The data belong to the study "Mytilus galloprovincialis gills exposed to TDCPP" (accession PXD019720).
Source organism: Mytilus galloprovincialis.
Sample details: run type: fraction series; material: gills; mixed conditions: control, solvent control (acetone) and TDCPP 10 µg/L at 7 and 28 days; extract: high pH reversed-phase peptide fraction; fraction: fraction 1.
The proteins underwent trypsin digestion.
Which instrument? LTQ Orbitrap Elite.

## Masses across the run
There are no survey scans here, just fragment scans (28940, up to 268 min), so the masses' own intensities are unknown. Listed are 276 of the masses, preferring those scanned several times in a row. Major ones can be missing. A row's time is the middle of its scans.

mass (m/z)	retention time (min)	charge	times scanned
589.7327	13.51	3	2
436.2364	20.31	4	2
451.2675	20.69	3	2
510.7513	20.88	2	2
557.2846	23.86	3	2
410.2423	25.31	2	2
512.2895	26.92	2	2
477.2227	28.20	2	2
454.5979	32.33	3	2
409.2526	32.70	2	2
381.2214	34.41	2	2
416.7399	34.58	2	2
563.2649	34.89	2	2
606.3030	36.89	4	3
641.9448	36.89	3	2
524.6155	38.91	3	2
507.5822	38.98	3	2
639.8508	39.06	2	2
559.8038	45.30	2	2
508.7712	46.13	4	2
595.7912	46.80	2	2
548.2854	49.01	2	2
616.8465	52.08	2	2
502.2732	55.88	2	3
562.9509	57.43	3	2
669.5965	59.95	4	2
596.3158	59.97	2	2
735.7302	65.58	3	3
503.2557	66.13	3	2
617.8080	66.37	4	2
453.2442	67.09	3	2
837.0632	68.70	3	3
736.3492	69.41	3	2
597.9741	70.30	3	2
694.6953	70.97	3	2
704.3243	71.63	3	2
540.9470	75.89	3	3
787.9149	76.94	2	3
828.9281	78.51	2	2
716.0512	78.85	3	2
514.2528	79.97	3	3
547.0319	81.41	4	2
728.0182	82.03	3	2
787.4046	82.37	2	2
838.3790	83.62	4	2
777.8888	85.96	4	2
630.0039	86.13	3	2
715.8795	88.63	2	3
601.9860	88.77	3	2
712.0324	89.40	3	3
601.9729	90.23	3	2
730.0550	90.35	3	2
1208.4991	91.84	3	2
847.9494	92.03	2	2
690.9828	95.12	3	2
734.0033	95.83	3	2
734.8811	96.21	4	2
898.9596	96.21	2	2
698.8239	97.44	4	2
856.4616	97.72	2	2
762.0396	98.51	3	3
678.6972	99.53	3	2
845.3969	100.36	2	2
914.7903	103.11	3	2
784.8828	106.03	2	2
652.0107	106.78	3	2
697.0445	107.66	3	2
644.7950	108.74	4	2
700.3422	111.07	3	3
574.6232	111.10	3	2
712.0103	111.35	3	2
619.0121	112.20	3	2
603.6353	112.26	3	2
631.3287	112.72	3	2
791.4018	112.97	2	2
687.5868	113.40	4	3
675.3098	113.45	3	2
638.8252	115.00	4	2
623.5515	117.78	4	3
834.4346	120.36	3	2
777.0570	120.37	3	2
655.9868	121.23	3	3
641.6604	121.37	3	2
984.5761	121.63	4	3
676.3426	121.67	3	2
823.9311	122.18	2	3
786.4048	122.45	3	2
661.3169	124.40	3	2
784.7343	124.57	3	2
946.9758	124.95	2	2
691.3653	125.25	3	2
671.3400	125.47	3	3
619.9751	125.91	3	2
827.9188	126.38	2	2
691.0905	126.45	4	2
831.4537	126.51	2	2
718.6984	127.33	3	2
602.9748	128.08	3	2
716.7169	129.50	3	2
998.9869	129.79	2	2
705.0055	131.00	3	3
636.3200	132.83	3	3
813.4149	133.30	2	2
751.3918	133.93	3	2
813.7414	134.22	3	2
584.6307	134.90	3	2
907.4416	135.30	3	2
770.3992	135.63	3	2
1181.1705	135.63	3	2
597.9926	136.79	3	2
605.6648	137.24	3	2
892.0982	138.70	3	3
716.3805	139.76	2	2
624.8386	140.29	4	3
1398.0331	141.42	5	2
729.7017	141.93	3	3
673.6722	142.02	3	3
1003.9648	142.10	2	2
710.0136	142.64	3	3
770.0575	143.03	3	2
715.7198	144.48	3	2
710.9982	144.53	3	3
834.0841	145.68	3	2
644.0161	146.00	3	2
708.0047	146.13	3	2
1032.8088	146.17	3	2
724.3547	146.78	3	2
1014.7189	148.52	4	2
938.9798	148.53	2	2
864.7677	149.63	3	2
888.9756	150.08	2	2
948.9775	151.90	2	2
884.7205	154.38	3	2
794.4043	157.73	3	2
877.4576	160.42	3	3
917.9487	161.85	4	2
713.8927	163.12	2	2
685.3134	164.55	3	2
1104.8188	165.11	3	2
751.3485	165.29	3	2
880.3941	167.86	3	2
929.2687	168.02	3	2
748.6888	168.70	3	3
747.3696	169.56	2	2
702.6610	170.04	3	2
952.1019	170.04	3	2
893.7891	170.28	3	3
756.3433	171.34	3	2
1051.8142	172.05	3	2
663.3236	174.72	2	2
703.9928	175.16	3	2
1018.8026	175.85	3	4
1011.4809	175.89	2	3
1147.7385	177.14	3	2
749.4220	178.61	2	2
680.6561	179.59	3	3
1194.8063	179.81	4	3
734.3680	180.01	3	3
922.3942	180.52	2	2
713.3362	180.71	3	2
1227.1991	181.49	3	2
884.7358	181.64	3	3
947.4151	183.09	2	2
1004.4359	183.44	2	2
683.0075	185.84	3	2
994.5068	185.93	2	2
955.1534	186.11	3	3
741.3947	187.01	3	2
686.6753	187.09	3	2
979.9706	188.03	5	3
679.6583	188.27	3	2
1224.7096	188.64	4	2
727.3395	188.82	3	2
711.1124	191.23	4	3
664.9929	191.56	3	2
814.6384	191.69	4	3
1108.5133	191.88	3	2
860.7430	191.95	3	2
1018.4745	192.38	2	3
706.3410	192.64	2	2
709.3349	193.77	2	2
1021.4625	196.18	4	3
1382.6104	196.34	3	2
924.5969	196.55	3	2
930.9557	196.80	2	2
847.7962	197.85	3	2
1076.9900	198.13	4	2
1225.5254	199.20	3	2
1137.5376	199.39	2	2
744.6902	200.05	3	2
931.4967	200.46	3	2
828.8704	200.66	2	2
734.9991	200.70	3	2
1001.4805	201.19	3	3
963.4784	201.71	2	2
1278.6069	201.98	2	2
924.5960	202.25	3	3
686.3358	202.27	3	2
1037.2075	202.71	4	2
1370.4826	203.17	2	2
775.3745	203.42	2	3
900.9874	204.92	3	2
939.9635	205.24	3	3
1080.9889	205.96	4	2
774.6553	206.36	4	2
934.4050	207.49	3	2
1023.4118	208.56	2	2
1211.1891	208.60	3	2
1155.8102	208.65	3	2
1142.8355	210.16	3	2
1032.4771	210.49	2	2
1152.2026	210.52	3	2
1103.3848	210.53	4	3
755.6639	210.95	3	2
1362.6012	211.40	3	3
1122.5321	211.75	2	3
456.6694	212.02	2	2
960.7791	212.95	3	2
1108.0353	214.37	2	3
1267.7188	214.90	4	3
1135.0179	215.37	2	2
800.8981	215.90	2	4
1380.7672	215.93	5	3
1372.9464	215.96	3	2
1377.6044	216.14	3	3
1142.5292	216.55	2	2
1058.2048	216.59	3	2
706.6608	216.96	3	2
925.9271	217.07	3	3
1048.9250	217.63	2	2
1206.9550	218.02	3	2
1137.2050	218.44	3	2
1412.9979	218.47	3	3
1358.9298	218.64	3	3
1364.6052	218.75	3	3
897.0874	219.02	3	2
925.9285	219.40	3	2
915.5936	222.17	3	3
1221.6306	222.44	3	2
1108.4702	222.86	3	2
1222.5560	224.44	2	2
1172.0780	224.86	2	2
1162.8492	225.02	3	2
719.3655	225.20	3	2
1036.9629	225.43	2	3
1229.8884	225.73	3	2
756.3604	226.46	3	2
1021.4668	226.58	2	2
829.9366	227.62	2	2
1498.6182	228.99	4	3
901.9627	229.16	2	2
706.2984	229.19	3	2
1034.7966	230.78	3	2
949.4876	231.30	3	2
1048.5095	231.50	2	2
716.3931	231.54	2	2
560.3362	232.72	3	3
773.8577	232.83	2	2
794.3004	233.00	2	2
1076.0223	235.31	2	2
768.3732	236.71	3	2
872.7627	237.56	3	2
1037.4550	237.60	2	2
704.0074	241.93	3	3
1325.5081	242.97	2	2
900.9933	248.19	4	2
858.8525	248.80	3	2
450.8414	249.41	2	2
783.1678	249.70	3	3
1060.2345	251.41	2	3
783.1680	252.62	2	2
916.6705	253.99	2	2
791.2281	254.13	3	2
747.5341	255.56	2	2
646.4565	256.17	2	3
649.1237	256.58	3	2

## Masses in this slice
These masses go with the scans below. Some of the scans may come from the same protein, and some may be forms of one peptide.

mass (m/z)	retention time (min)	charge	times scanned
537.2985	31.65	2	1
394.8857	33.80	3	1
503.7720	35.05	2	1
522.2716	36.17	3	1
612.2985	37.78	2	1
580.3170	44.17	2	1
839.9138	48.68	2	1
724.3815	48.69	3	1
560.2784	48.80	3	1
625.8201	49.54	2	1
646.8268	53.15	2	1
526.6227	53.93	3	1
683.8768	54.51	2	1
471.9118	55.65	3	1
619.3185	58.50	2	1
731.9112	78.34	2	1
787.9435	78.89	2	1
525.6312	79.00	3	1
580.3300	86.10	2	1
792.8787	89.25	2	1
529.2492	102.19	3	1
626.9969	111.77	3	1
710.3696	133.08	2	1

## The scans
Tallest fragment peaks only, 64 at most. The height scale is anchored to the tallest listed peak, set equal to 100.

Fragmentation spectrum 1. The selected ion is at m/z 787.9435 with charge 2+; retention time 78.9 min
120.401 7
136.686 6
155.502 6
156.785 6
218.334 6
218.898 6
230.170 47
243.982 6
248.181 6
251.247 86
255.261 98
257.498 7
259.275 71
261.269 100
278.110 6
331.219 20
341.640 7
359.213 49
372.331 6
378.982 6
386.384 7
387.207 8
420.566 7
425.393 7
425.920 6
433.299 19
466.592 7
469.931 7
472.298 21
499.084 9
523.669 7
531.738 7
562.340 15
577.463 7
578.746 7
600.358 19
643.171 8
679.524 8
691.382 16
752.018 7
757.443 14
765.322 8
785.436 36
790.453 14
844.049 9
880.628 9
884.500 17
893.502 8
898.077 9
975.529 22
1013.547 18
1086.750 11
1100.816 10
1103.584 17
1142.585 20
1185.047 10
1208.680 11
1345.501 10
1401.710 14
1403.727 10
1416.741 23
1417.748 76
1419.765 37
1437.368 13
Peptide call: (+229.16)-ELQGQVEEGK(+229.16) (confidence 0.99)
Peaks accounted for: {"y2": 433.299, "y3": 562.340, "y4": 691.382, "y5": 790.453, "y7": 975.529, "y8": 1103.584, "b1": 359.213, "b2": 472.298, "b3": 600.358, "b5": 785.436, "b6": 884.500, "b7": 1013.547, "b8": 1142.585, "a1": 331.219, "a5": 757.443, "whole tag": 230.170}

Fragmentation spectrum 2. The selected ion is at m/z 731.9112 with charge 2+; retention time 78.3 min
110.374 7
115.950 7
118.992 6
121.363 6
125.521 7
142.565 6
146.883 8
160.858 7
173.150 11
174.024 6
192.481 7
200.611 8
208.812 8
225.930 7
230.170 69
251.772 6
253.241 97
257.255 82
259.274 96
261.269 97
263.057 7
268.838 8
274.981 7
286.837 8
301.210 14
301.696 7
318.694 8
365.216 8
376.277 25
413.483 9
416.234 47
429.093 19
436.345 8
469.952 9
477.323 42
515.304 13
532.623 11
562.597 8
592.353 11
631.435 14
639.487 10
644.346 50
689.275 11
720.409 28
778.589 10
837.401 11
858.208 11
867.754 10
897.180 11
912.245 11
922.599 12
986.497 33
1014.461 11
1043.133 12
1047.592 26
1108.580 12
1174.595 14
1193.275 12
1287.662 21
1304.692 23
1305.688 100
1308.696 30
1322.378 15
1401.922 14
Peptide call: (+229.16)-ADVEVQDTK(+229.16) (confidence 0.99)
Peaks accounted for: {"y1": 376.277, "y2": 477.323, "y3": 592.353, "y4": 720.409, "y7": 1047.592, "b1": 301.210, "b2": 416.234, "b3": 515.304, "b4": 644.346, "b7": 986.497, "whole tag": 230.170}

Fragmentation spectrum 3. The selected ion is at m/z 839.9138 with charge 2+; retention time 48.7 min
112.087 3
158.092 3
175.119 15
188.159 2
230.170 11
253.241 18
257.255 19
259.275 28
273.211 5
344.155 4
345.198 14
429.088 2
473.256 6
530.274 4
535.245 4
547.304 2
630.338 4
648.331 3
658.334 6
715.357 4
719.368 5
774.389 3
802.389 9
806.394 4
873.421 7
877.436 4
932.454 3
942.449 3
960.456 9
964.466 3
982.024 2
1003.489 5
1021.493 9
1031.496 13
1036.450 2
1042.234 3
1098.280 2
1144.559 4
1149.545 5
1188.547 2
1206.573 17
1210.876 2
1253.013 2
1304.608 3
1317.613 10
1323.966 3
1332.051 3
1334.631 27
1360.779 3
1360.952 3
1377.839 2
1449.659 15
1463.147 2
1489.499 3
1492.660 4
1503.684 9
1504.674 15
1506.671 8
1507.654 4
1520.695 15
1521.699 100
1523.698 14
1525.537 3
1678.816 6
Peptide call: (+229.16)-DQGQGSASALSSGER (confidence 0.99)
Peaks accounted for: {"y1": 175.119, "y5": 535.245, "y6": 648.331, "y7": 719.368, "y8": 806.394, "y9": 877.436, "y10": 964.466, "y11": 1021.493, "y12": 1149.545, "y13": 1206.573, "y14": 1334.631, "b1": 345.198, "b2": 473.256, "b3": 530.274, "b4": 658.334, "b5": 715.357, "b6": 802.389, "b7": 873.421, "b8": 960.456, "b9": 1031.496, "y1-NH3": 158.092, "y3-NH3": 344.155, "y11-H2O": 1003.489, "y13-H2O": 1188.547, "y14-NH3": 1317.613, "b8-H2O": 942.449, "a4": 630.338, "a6": 774.389, "precursor": 1678.816, "immonium R-NH3": 112.087, "whole tag": 230.170}

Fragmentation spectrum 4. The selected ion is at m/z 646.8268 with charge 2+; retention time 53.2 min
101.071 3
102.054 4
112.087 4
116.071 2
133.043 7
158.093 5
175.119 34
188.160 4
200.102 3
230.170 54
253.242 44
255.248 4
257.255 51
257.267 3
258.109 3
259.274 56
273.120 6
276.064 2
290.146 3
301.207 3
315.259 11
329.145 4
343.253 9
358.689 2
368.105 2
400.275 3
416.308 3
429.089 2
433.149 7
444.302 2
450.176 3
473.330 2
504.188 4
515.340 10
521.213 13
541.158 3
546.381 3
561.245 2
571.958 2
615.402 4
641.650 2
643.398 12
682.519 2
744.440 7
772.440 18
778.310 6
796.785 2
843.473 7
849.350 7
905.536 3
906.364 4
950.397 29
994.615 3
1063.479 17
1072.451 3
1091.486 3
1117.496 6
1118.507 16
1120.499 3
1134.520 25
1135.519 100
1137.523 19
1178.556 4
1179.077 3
Peptide call: (+229.16)-ITAQEAC(+57.02)DR (confidence 0.99)
Peaks accounted for: {"y1": 175.119, "y2": 290.146, "y3": 450.176, "y4": 521.213, "y6": 778.310, "y7": 849.350, "y8": 950.397, "b1": 343.253, "b2": 444.302, "b3": 515.340, "b4": 643.398, "b5": 772.440, "b6": 843.473, "y1-NH3": 158.093, "y2-NH3": 273.120, "y3-NH3": 433.149, "y4-NH3": 504.188, "a1": 315.259, "a2": 416.308, "a4": 615.402, "a5": 744.440, "internal AQE": 329.145, "immonium Q": 101.071, "immonium E": 102.054, "immonium R-NH3": 112.087, "immonium C(cam)": 133.043, "whole tag": 230.170}

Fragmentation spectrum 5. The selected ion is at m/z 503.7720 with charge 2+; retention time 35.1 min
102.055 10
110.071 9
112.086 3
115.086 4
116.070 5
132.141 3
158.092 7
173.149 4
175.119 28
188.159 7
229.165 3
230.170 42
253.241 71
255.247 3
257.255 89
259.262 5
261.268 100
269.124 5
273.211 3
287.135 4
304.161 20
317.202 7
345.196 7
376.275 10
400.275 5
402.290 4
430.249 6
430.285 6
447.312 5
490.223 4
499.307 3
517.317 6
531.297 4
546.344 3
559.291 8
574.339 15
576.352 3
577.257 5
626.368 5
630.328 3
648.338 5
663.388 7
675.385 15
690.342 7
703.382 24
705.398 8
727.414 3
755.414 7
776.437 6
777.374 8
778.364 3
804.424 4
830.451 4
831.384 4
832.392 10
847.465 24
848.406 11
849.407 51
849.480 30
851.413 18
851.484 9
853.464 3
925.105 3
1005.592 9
Peptide call: (+229.16)-SLSGEER (confidence 0.99)
Peaks accounted for: {"y1": 175.119, "y2": 304.161, "y4": 490.223, "y5": 577.257, "y6": 690.342, "b1": 317.202, "b2": 430.285, "b3": 517.317, "b4": 574.339, "b5": 703.382, "y1-NH3": 158.092, "y2-NH3": 287.135, "b3-H2O": 499.307, "a2": 402.290, "a4": 546.344, "a5": 675.385, "immonium E": 102.055, "immonium R-NH3": 112.086, "whole tag": 230.170}

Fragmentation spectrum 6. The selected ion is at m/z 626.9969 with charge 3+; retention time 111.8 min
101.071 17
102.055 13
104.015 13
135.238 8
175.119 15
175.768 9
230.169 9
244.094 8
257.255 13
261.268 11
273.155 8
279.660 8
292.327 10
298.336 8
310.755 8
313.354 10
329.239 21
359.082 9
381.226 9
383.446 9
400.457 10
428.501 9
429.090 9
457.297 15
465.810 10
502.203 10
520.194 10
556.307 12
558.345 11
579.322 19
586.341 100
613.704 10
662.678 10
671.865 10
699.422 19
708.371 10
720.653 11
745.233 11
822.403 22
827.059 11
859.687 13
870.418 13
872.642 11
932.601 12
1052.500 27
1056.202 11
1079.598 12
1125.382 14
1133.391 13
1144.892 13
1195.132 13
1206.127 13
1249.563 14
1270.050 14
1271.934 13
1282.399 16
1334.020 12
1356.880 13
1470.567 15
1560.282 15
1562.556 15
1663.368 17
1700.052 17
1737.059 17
Peptide call: (+229.16)-VQELQTENEYQLR (confidence 0.99)
Peaks accounted for: {"y1": 175.119, "y4": 579.322, "y5": 708.371, "y6": 822.403, "y8": 1052.500, "b1": 329.239, "b2": 457.297, "b3": 586.341, "b4": 699.422, "a3": 558.345, "immonium Q": 101.071, "immonium E": 102.055, "whole tag": 230.169}

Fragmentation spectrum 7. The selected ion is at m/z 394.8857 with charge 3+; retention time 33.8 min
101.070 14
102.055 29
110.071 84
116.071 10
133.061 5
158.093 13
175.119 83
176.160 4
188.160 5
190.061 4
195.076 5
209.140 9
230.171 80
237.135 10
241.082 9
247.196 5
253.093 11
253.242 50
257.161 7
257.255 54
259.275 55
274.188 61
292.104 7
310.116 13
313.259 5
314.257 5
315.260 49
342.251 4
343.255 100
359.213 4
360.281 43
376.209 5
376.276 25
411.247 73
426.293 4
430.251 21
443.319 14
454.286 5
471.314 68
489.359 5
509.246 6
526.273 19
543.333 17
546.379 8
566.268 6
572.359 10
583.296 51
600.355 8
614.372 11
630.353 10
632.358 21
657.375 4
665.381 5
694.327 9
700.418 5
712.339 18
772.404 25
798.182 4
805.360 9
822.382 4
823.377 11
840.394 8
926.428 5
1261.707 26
Peptide call: (+229.16)-LQEGDHVR (confidence 0.99)
Peaks accounted for: {"y1": 175.119, "y2": 274.188, "y3": 411.247, "y4": 526.273, "y5": 583.296, "y6": 712.339, "y7": 840.394, "b1": 343.255, "b2": 471.314, "b3": 600.355, "b4": 657.375, "b5": 772.404, "y1-NH3": 158.093, "y2-NH3": 257.161, "y4-NH3": 509.246, "y5-NH3": 566.268, "y6-H2O": 694.327, "y7-H2O": 822.382, "y7-NH3": 823.377, "b2-NH3": 454.286, "a1": 315.260, "a2": 443.319, "a3": 572.359, "internal HV-CO": 209.140, "internal HV": 237.135, "internal DH": 253.093, "internal GDH": 310.116, "immonium Q": 101.070, "immonium E": 102.055, "immonium H": 110.071, "whole tag": 230.171}

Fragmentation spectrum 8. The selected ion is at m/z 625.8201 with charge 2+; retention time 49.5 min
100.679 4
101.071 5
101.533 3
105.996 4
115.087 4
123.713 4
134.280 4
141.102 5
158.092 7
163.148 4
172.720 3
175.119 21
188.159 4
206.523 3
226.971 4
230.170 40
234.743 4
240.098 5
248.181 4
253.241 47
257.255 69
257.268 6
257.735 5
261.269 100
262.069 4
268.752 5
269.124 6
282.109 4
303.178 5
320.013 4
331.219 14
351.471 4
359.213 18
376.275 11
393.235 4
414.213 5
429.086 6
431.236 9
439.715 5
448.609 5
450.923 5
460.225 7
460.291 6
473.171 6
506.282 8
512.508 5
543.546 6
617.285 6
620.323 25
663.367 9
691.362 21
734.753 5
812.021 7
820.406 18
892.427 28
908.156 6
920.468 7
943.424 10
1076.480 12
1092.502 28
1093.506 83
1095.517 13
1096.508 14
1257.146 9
Peptide call: (+229.16)-EFNAEQQR (confidence 0.99)
Peaks accounted for: {"y1": 175.119, "y2": 303.178, "y3": 431.236, "y7": 892.427, "b1": 359.213, "b2": 506.282, "b3": 620.323, "b4": 691.362, "b5": 820.406, "y1-NH3": 158.092, "y3-NH3": 414.213, "a1": 331.219, "a4": 663.367, "immonium Q": 101.071, "whole tag": 230.170}

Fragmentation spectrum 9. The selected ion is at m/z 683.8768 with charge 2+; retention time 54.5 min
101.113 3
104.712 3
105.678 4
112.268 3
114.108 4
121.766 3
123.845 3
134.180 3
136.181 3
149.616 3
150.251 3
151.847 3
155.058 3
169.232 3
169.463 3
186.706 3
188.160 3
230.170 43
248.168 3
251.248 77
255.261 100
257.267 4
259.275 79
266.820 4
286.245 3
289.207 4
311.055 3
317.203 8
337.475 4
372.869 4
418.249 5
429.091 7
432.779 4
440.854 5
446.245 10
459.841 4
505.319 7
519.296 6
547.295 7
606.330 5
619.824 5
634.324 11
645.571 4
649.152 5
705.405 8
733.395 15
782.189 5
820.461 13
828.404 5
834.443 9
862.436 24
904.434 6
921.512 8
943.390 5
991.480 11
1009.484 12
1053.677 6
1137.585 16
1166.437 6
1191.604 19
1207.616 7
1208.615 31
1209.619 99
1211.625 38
Peptide call: (+229.16)-SETSVEEK(+229.16) (confidence 0.99)
Peaks accounted for: {"y2": 505.319, "y5": 820.461, "y6": 921.512, "b1": 317.203, "b2": 446.245, "b3": 547.295, "b4": 634.324, "b5": 733.395, "b6": 862.436, "b7": 991.480, "a1": 289.207, "a2": 418.249, "a3": 519.296, "a4": 606.330, "a6": 834.443, "whole tag": 230.170}

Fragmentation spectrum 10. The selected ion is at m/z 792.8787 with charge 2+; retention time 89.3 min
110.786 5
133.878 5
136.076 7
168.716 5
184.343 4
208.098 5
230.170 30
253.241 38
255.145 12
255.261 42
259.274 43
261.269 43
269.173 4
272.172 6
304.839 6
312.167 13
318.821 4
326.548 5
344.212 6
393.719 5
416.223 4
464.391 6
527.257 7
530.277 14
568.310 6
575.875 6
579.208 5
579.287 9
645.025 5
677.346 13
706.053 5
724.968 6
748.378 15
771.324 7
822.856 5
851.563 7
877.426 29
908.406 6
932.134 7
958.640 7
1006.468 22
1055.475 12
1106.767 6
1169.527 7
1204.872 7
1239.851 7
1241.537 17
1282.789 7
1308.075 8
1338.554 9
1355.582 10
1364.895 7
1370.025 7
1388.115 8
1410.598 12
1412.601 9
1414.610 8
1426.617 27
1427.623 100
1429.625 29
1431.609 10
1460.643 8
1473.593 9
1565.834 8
Peptide call: (+229.16)-NGEFAEEYSGPR (confidence 0.99)
Peaks accounted for: {"y2": 272.172, "y4": 416.223, "y5": 579.287, "y8": 908.406, "y9": 1055.475, "y11": 1241.537, "b1": 344.212, "b3": 530.277, "b4": 677.346, "b5": 748.378, "b6": 877.426, "b7": 1006.468, "b8": 1169.527, "y2-NH3": 255.145, "y3-NH3": 312.167, "immonium Y": 136.076, "whole tag": 230.170}

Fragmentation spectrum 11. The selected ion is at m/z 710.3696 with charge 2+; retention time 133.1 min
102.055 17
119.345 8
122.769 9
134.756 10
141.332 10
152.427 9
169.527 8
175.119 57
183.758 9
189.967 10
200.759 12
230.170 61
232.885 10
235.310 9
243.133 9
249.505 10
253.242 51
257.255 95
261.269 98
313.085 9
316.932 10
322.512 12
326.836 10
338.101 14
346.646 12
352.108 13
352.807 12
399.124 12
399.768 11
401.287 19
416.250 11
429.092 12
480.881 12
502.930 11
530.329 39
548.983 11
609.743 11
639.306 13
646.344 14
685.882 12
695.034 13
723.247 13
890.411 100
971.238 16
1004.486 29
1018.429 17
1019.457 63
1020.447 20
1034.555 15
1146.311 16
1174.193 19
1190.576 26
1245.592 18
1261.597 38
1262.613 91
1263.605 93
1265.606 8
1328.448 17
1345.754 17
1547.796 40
Peptide call: (+229.16)-WTEEDELLR (confidence 0.95)
Peaks accounted for: {"y1": 175.119, "y3": 401.287, "y4": 530.329, "y8": 1004.486, "b1": 416.250, "b3": 646.344, "b5": 890.411, "b6": 1019.457, "immonium E": 102.055, "whole tag": 230.170}

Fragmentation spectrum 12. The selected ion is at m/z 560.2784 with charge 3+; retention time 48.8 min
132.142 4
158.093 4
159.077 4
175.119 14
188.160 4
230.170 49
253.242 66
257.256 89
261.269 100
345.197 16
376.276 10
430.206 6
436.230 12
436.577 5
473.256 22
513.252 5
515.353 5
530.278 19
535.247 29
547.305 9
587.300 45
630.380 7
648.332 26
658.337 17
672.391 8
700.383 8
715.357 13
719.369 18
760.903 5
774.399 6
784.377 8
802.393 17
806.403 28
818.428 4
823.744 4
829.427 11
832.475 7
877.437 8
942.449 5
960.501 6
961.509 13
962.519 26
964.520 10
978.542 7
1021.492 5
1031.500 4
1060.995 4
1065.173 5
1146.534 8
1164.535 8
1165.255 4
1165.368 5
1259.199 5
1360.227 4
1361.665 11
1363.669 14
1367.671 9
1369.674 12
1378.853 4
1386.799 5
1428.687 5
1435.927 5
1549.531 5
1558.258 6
Same neutral mass as scan 3, in a different charge state and at about the same time. The peaks in common include scan 3's b9, y1, y5, y6, y7, y8, y9 and y11.
Peptide call: (+229.16)-DQGQGSASALSSGER (confidence 0.99)
Peaks accounted for: {"y1": 175.119, "y5": 535.247, "y6": 648.332, "y7": 719.369, "y8": 806.403, "y9": 877.437, "y11": 1021.492, "b1": 345.197, "b2": 473.256, "b3": 530.278, "b4": 658.337, "b5": 715.357, "b6": 802.393, "b9": 1031.500, "y1-NH3": 158.093, "y4-H2O": 430.206, "b3-NH3": 513.252, "b6-H2O": 784.377, "b8-H2O": 942.449, "a6": 774.399, "whole tag": 230.170}

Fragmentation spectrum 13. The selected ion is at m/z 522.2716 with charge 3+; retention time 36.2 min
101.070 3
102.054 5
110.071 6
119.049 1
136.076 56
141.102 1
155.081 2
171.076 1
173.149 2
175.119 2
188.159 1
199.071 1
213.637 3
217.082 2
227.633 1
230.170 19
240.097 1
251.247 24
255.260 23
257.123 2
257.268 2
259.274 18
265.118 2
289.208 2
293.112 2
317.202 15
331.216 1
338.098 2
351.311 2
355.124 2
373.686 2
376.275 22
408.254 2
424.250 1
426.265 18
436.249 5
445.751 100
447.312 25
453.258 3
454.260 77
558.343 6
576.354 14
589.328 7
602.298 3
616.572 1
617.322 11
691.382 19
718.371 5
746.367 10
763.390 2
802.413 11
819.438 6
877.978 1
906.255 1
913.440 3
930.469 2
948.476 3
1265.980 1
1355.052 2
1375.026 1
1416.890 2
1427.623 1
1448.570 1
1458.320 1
Peptide call: (+229.16)-SHYEQDEAK(+229.16) (confidence 0.99)
Peaks accounted for: {"y1": 376.275, "y2": 447.312, "y3": 576.354, "y4": 691.382, "y5": 819.438, "y6": 948.476, "b1": 317.202, "b2": 454.260, "b2 2+": 227.633, "b3": 617.322, "b4": 746.367, "b4 2+": 373.686, "y3-H2O": 558.343, "y5-NH3": 802.413, "y6-H2O": 930.469, "b2-H2O": 436.249, "a1": 289.208, "a2": 426.265, "a3": 589.328, "a4": 718.371, "internal YE-CO": 265.118, "internal YE": 293.112, "immonium Q": 101.070, "immonium E": 102.054, "immonium H": 110.071, "immonium Y": 136.076, "whole tag": 230.170}

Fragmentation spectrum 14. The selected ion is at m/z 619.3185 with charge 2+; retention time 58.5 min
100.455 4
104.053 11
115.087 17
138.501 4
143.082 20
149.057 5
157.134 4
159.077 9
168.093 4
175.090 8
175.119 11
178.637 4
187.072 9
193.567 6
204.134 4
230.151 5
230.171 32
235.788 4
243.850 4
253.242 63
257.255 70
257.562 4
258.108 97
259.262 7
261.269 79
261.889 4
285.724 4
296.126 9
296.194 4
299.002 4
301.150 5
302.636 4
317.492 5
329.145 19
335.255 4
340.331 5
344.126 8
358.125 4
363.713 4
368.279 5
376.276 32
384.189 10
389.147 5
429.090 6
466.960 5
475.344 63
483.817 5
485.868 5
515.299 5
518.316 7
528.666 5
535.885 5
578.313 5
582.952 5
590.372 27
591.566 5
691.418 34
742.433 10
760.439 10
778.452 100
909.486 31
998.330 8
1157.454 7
Peptide call: AADAMSTDVK(+229.16) (confidence 0.99)
Peaks accounted for: {"y1": 376.276, "y2": 475.344, "y3": 590.372, "y4": 691.418, "y5": 778.452, "y6": 909.486, "b2": 143.082, "b3": 258.108, "b4": 329.145, "y5-H2O": 760.439, "a2": 115.087, "a4": 301.150, "internal AD-CO": 159.077, "internal AD": 187.072, "internal ADAM": 389.147, "immonium M": 104.053, "whole tag": 230.171}

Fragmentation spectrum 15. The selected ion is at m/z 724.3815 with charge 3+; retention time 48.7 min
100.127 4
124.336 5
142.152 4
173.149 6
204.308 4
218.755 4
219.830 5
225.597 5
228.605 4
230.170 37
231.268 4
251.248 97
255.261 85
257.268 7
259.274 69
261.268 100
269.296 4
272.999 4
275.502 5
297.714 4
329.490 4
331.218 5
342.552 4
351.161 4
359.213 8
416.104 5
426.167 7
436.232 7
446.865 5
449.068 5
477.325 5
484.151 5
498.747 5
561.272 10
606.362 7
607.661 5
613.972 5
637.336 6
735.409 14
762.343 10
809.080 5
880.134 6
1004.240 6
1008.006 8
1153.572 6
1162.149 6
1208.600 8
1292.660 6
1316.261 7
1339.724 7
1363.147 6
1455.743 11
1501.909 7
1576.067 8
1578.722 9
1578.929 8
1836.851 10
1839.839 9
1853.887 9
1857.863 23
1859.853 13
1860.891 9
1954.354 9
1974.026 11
Peptide call: (+229.16)-ESDSNTESK(+229.16)EETK(+229.16) (confidence 0.90)
Peaks accounted for: {"y2": 477.325, "y3": 606.362, "y4": 735.409, "b1": 359.213, "b3": 561.272, "b5": 762.343, "a1": 331.218, "whole tag": 230.170}

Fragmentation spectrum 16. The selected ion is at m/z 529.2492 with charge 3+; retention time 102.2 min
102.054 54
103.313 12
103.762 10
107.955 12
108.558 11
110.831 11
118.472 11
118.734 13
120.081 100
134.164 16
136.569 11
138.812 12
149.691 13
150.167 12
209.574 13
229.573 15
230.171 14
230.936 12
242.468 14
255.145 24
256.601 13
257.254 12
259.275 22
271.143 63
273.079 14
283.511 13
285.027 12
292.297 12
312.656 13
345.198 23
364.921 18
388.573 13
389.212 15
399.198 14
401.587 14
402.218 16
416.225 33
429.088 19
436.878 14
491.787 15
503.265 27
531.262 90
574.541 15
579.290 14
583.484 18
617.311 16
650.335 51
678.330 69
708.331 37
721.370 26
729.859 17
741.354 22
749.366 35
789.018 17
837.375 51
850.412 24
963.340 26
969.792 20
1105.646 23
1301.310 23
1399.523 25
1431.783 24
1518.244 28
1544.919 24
Compared with scan 10, this peptide measures about 0.98 Da heavier. The peaks in common include scan 10's y4 and y5. Moved by the same mass: scan 10's b1 to 345.198, b3 to 531.262, b4 to 678.330, b5 to 749.366.
Peptide call: (+229.16)-N(+0.98)GEFAEEYSGPR (confidence 0.99)
Peaks accounted for: {"y4": 416.225, "y5": 579.290, "y6": 708.331, "y7": 837.375, "b1": 345.198, "b2": 402.218, "b3": 531.262, "b4": 678.330, "b5": 749.366, "y2-NH3": 255.145, "y4-NH3": 399.198, "a3": 503.265, "a4": 650.335, "a5": 721.370, "immonium E": 102.054, "immonium F": 120.081, "whole tag": 230.171}

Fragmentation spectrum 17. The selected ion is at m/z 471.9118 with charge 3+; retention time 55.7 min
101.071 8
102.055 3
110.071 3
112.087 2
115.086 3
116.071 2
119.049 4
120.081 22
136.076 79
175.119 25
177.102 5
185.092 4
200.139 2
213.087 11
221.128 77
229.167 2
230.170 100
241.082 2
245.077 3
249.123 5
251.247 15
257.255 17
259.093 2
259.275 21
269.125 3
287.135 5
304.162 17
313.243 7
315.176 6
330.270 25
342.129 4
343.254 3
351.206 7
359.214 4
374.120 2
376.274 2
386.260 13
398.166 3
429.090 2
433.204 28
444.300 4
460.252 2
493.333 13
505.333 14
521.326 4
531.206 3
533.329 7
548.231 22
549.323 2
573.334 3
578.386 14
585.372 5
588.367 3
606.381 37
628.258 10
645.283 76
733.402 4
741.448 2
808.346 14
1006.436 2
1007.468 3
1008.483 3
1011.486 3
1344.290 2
Peptide call: TFK(+229.16)YPDEER (confidence 0.99)
Peaks accounted for: {"y1": 175.119, "y2": 304.162, "y3": 433.204, "y4": 548.231, "y5": 645.283, "y6": 808.346, "b2": 249.123, "b3": 606.381, "y2-NH3": 287.135, "y4-NH3": 531.206, "y5-NH3": 628.258, "b3-H2O": 588.367, "a2": 221.128, "a3": 578.386, "internal PD-CO": 185.092, "internal PD": 213.087, "internal EE-H2O": 241.082, "internal DE": 245.077, "internal EE": 259.093, "internal PDE": 342.129, "internal DEE": 374.120, "internal K(+229.16)Y-CO": 493.333, "internal FK(+229.16)": 505.333, "internal K(+229.16)Y": 521.326, "internal K(+229.16)YPD": 733.402, "immonium E": 102.055, "immonium R-NH3": 112.087, "immonium F": 120.081, "immonium Y": 136.076, "whole tag": 230.170}

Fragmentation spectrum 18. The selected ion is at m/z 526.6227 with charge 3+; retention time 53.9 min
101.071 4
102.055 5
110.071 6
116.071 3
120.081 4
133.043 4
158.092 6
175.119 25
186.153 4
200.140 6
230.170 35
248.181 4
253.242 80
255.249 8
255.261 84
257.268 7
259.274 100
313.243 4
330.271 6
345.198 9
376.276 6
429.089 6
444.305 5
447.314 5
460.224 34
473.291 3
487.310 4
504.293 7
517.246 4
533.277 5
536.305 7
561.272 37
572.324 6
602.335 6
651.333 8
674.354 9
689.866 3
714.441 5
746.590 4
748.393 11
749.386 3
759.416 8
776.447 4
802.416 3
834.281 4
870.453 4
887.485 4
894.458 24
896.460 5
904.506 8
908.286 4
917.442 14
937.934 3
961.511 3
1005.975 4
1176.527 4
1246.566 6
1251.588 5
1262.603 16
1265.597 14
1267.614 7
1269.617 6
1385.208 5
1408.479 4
Peptide call: (+229.16)-DDTIQDK(+229.16)ER (confidence 0.99)
Peaks accounted for: {"y1": 175.119, "y4": 776.447, "y5": 904.506, "b1": 345.198, "b2": 460.224, "b3": 561.272, "b4": 674.354, "b5": 802.416, "b6": 917.442, "y1-NH3": 158.092, "y4-NH3": 759.416, "y5-NH3": 887.485, "a3": 533.277, "internal DK(+229.16)E": 602.335, "immonium Q": 101.071, "immonium E": 102.055, "whole tag": 230.170}

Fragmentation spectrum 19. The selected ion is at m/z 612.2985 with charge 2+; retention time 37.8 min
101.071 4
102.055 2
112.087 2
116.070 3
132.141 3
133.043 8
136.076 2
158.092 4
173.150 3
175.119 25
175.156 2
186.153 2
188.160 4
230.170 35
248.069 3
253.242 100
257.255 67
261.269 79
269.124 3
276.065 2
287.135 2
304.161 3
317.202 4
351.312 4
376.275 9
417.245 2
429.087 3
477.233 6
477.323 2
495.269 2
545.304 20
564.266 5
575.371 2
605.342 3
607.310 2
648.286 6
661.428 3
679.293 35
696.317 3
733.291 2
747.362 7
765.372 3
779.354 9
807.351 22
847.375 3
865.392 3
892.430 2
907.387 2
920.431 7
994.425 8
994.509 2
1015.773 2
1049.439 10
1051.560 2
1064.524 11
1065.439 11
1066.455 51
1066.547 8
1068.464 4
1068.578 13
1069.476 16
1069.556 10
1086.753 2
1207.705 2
Peptide call: (+229.16)-SC(+57.02)SDQLER (confidence 0.99)
Peaks accounted for: {"y1": 175.119, "y2": 304.161, "y3": 417.245, "y4": 545.304, "y6": 747.362, "y7": 907.387, "b1": 317.202, "b2": 477.233, "b3": 564.266, "b4": 679.293, "b5": 807.351, "b6": 920.431, "y1-NH3": 158.092, "y2-NH3": 287.135, "a5": 779.354, "immonium Q": 101.071, "immonium E": 102.055, "immonium R-NH3": 112.087, "immonium C(cam)": 133.043, "whole tag": 230.170}

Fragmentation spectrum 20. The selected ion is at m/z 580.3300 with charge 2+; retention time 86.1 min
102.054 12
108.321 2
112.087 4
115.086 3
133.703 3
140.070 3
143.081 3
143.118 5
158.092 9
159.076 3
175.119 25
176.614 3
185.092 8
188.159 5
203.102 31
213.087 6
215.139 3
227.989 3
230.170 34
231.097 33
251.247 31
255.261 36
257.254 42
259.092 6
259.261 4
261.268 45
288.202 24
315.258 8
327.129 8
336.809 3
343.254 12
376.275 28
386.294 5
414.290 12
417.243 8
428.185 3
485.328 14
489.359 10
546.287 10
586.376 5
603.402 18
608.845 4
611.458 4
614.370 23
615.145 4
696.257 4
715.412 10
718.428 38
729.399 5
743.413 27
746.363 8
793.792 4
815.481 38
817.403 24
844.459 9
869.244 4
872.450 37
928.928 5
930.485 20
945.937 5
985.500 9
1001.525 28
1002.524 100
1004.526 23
Peptide call: (+229.16)-LAAEEELR (confidence 0.95)
Peaks accounted for: {"y1": 175.119, "y2": 288.202, "y3": 417.243, "y4": 546.287, "y6": 746.363, "y7": 817.403, "b1": 343.254, "b2": 414.290, "b3": 485.328, "b4": 614.370, "b5": 743.413, "b6": 872.450, "y1-NH3": 158.092, "a1": 315.258, "a2": 386.294, "a4": 586.376, "a5": 715.412, "a6": 844.459, "immonium E": 102.054, "immonium R-NH3": 112.087, "whole tag": 230.170}

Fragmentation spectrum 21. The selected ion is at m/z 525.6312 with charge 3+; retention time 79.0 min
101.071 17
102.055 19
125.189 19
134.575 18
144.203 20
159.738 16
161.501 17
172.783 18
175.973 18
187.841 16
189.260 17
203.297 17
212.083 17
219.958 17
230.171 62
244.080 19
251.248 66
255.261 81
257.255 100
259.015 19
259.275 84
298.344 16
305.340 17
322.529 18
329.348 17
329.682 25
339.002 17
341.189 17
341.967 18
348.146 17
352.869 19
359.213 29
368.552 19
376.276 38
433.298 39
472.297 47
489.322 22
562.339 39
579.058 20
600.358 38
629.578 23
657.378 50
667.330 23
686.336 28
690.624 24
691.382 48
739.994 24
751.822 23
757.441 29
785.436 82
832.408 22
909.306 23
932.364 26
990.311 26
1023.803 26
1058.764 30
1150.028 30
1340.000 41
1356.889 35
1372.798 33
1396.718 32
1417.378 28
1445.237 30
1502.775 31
The same neutral mass as scan 1, at another charge and at about the same time. Recurring here: that scan's b1, b2, b3, b5, y2, y3 and y4.
Peptide call: (+229.16)-ELQGQVEEGK(+229.16) (confidence 0.99)
Peaks accounted for: {"y1": 376.276, "y2": 433.298, "y3": 562.339, "y4": 691.382, "b1": 359.213, "b2": 472.297, "b3": 600.358, "b4": 657.378, "b5": 785.436, "a5": 757.441, "immonium Q": 101.071, "immonium E": 102.055, "whole tag": 230.171}

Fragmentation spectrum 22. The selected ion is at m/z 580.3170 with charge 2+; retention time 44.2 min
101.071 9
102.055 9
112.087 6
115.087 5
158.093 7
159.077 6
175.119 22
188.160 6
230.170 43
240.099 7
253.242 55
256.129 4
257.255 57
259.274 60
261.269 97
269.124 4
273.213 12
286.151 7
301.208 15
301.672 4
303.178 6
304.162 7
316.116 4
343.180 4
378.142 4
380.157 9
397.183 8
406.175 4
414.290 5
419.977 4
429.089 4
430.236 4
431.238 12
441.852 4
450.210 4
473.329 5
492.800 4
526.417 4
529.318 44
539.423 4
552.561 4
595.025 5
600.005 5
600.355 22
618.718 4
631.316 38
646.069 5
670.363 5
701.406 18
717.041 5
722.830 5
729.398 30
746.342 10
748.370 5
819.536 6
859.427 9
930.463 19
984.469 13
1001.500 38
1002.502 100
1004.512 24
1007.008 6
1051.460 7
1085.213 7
Peptide call: (+229.16)-ALDAEQQR (confidence 0.99)
Peaks accounted for: {"y1": 175.119, "y2": 303.178, "y3": 431.238, "y5": 631.316, "y6": 746.342, "y7": 859.427, "b1": 301.208, "b2": 414.290, "b3": 529.318, "b4": 600.355, "b5": 729.398, "y1-NH3": 158.093, "y2-NH3": 286.151, "a1": 273.213, "a5": 701.406, "internal DAE": 316.116, "immonium Q": 101.071, "immonium E": 102.055, "immonium R-NH3": 112.087, "whole tag": 230.170}

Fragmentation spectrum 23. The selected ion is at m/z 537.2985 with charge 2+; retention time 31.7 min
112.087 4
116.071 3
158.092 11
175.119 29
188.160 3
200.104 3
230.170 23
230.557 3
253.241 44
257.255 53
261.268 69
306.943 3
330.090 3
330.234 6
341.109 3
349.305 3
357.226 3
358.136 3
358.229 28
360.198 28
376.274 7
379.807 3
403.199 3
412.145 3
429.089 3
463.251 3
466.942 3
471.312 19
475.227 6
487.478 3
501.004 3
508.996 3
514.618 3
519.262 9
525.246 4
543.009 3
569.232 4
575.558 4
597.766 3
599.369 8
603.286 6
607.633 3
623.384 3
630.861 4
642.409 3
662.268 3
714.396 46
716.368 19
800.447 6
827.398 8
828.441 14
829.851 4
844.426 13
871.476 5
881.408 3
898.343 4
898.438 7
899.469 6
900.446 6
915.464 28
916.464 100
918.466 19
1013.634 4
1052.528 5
Peptide call: (+229.16)-QLQDNAR (confidence 0.99)
Peaks accounted for: {"y1": 175.119, "y3": 360.198, "y4": 475.227, "y5": 603.286, "y6": 716.368, "b1": 358.229, "b2": 471.312, "b3": 599.369, "b4": 714.396, "b5": 828.441, "b6": 899.469, "y1-NH3": 158.092, "a1": 330.234, "a5": 800.447, "internal QDN": 358.136, "immonium R-NH3": 112.087, "whole tag": 230.170}

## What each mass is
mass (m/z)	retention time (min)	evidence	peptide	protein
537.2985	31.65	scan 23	(+229.16)-QLQDNAR	IF rod domain-containing protein (A0A8B6FYZ0)
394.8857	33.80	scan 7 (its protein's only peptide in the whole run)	(+229.16)-LQEGDHVR	B box-type domain-containing protein (A0A8B6FTZ3) (rests on one peptide)
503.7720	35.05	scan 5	(+229.16)-SLSGEER	Enkurin
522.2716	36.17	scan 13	(+229.16)-SHYEQDEAK(+229.16)	Prostaglandin-H2 D-isomerase / glutathione transferase (A0A8B6DV09)
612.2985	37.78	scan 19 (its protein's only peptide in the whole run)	(+229.16)-SC(+57.02)SDQLER	OTU domain-containing protein (A0A8B6BU82) (rests on one peptide)
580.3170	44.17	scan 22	(+229.16)-ALDAEQQR	VWFA domain-containing protein (A0A8B6CSF4)
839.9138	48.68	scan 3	(+229.16)-DQGQGSASALSSGER	Glycogenin glucosyltransferase (A0A8B6HP07)
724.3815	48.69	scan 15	(+229.16)-ESDSNTESK(+229.16)EETK(+229.16)	Peroxin-19 (A0A8B6H8H9)
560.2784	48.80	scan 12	(+229.16)-DQGQGSASALSSGER	Glycogenin glucosyltransferase (A0A8B6HP07)
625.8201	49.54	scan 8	(+229.16)-EFNAEQQR	VWFA domain-containing protein (A0A8B6CSF4)
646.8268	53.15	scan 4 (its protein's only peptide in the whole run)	(+229.16)-ITAQEAC(+57.02)DR	Uncharacterized protein (A0A8B6FPG3) (rests on one peptide)
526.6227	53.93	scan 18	(+229.16)-DDTIQDK(+229.16)ER	EML-like second beta-propeller domain-containing protein (A0A8B6GWZ7)
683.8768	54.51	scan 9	(+229.16)-SETSVEEK(+229.16)	Peroxin-19 (A0A8B6H8H9)
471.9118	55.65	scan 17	TFK(+229.16)YPDEER	Enkurin
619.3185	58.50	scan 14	AADAMSTDVK(+229.16)	Protein disulfide-isomerase (A0A8B6G1S8)
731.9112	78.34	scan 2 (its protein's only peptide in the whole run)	(+229.16)-ADVEVQDTK(+229.16)	Blast:Caspase-8 (A0A8B6F139) (rests on one peptide)
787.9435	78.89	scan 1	(+229.16)-ELQGQVEEGK(+229.16)	Peroxin-19 (A0A8B6H8H9)
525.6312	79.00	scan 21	(+229.16)-ELQGQVEEGK(+229.16)	Peroxin-19 (A0A8B6H8H9)
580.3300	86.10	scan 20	(+229.16)-LAAEEELR	IF rod domain-containing protein (A0A8B6FYZ0)
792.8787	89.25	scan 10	(+229.16)-NGEFAEEYSGPR	Protein disulfide-isomerase (A0A8B6G1S8)
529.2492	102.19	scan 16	(+229.16)-N(+0.98)GEFAEEYSGPR	Protein disulfide-isomerase (A0A8B6G1S8)
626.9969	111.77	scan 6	(+229.16)-VQELQTENEYQLR	EML-like second beta-propeller domain-containing protein (A0A8B6GWZ7)
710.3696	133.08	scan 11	(+229.16)-WTEEDELLR	VWFA domain-containing protein (A0A8B6CSF4)

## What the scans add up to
- Scans 1, 9, 15 and 21: 3 peptides of Peroxin-19 (MGAL_10B046529, A0A8B6H8H9). These scans cover residues 379-388, 391-403 and 463-470 of its 797 residues.
- Scans 5 and 17: 2 peptides of Enkurin (Enkurin, N0E3X2). These scans cover residues 77-85 and 189-195 of its 256 residues.
- Scans 6 and 18: 2 peptides of EML-like second beta-propeller domain-containing protein (MGAL_10B092170B, A0A8B6GWZ7). These scans cover residues 744-756 and 985-993 of its 1274 residues.
- Scans 8, 11 and 22: 3 peptides of VWFA domain-containing protein (MGAL_10B006511, A0A8B6CSF4). These scans cover residues 263-271, 319-326 and 338-345 of its 937 residues.
- Scans 10, 14 and 16: 2 peptides of Protein disulfide-isomerase (MGAL_10B041861, A0A8B6G1S8). These scans cover residues 100-111 and 166-175 of its 492 residues.
- Scans 20 and 23: 2 peptides of IF rod domain-containing protein (MGAL_10B045472, A0A8B6FYZ0). These scans cover residues 163-169 and 326-333 of its 519 residues.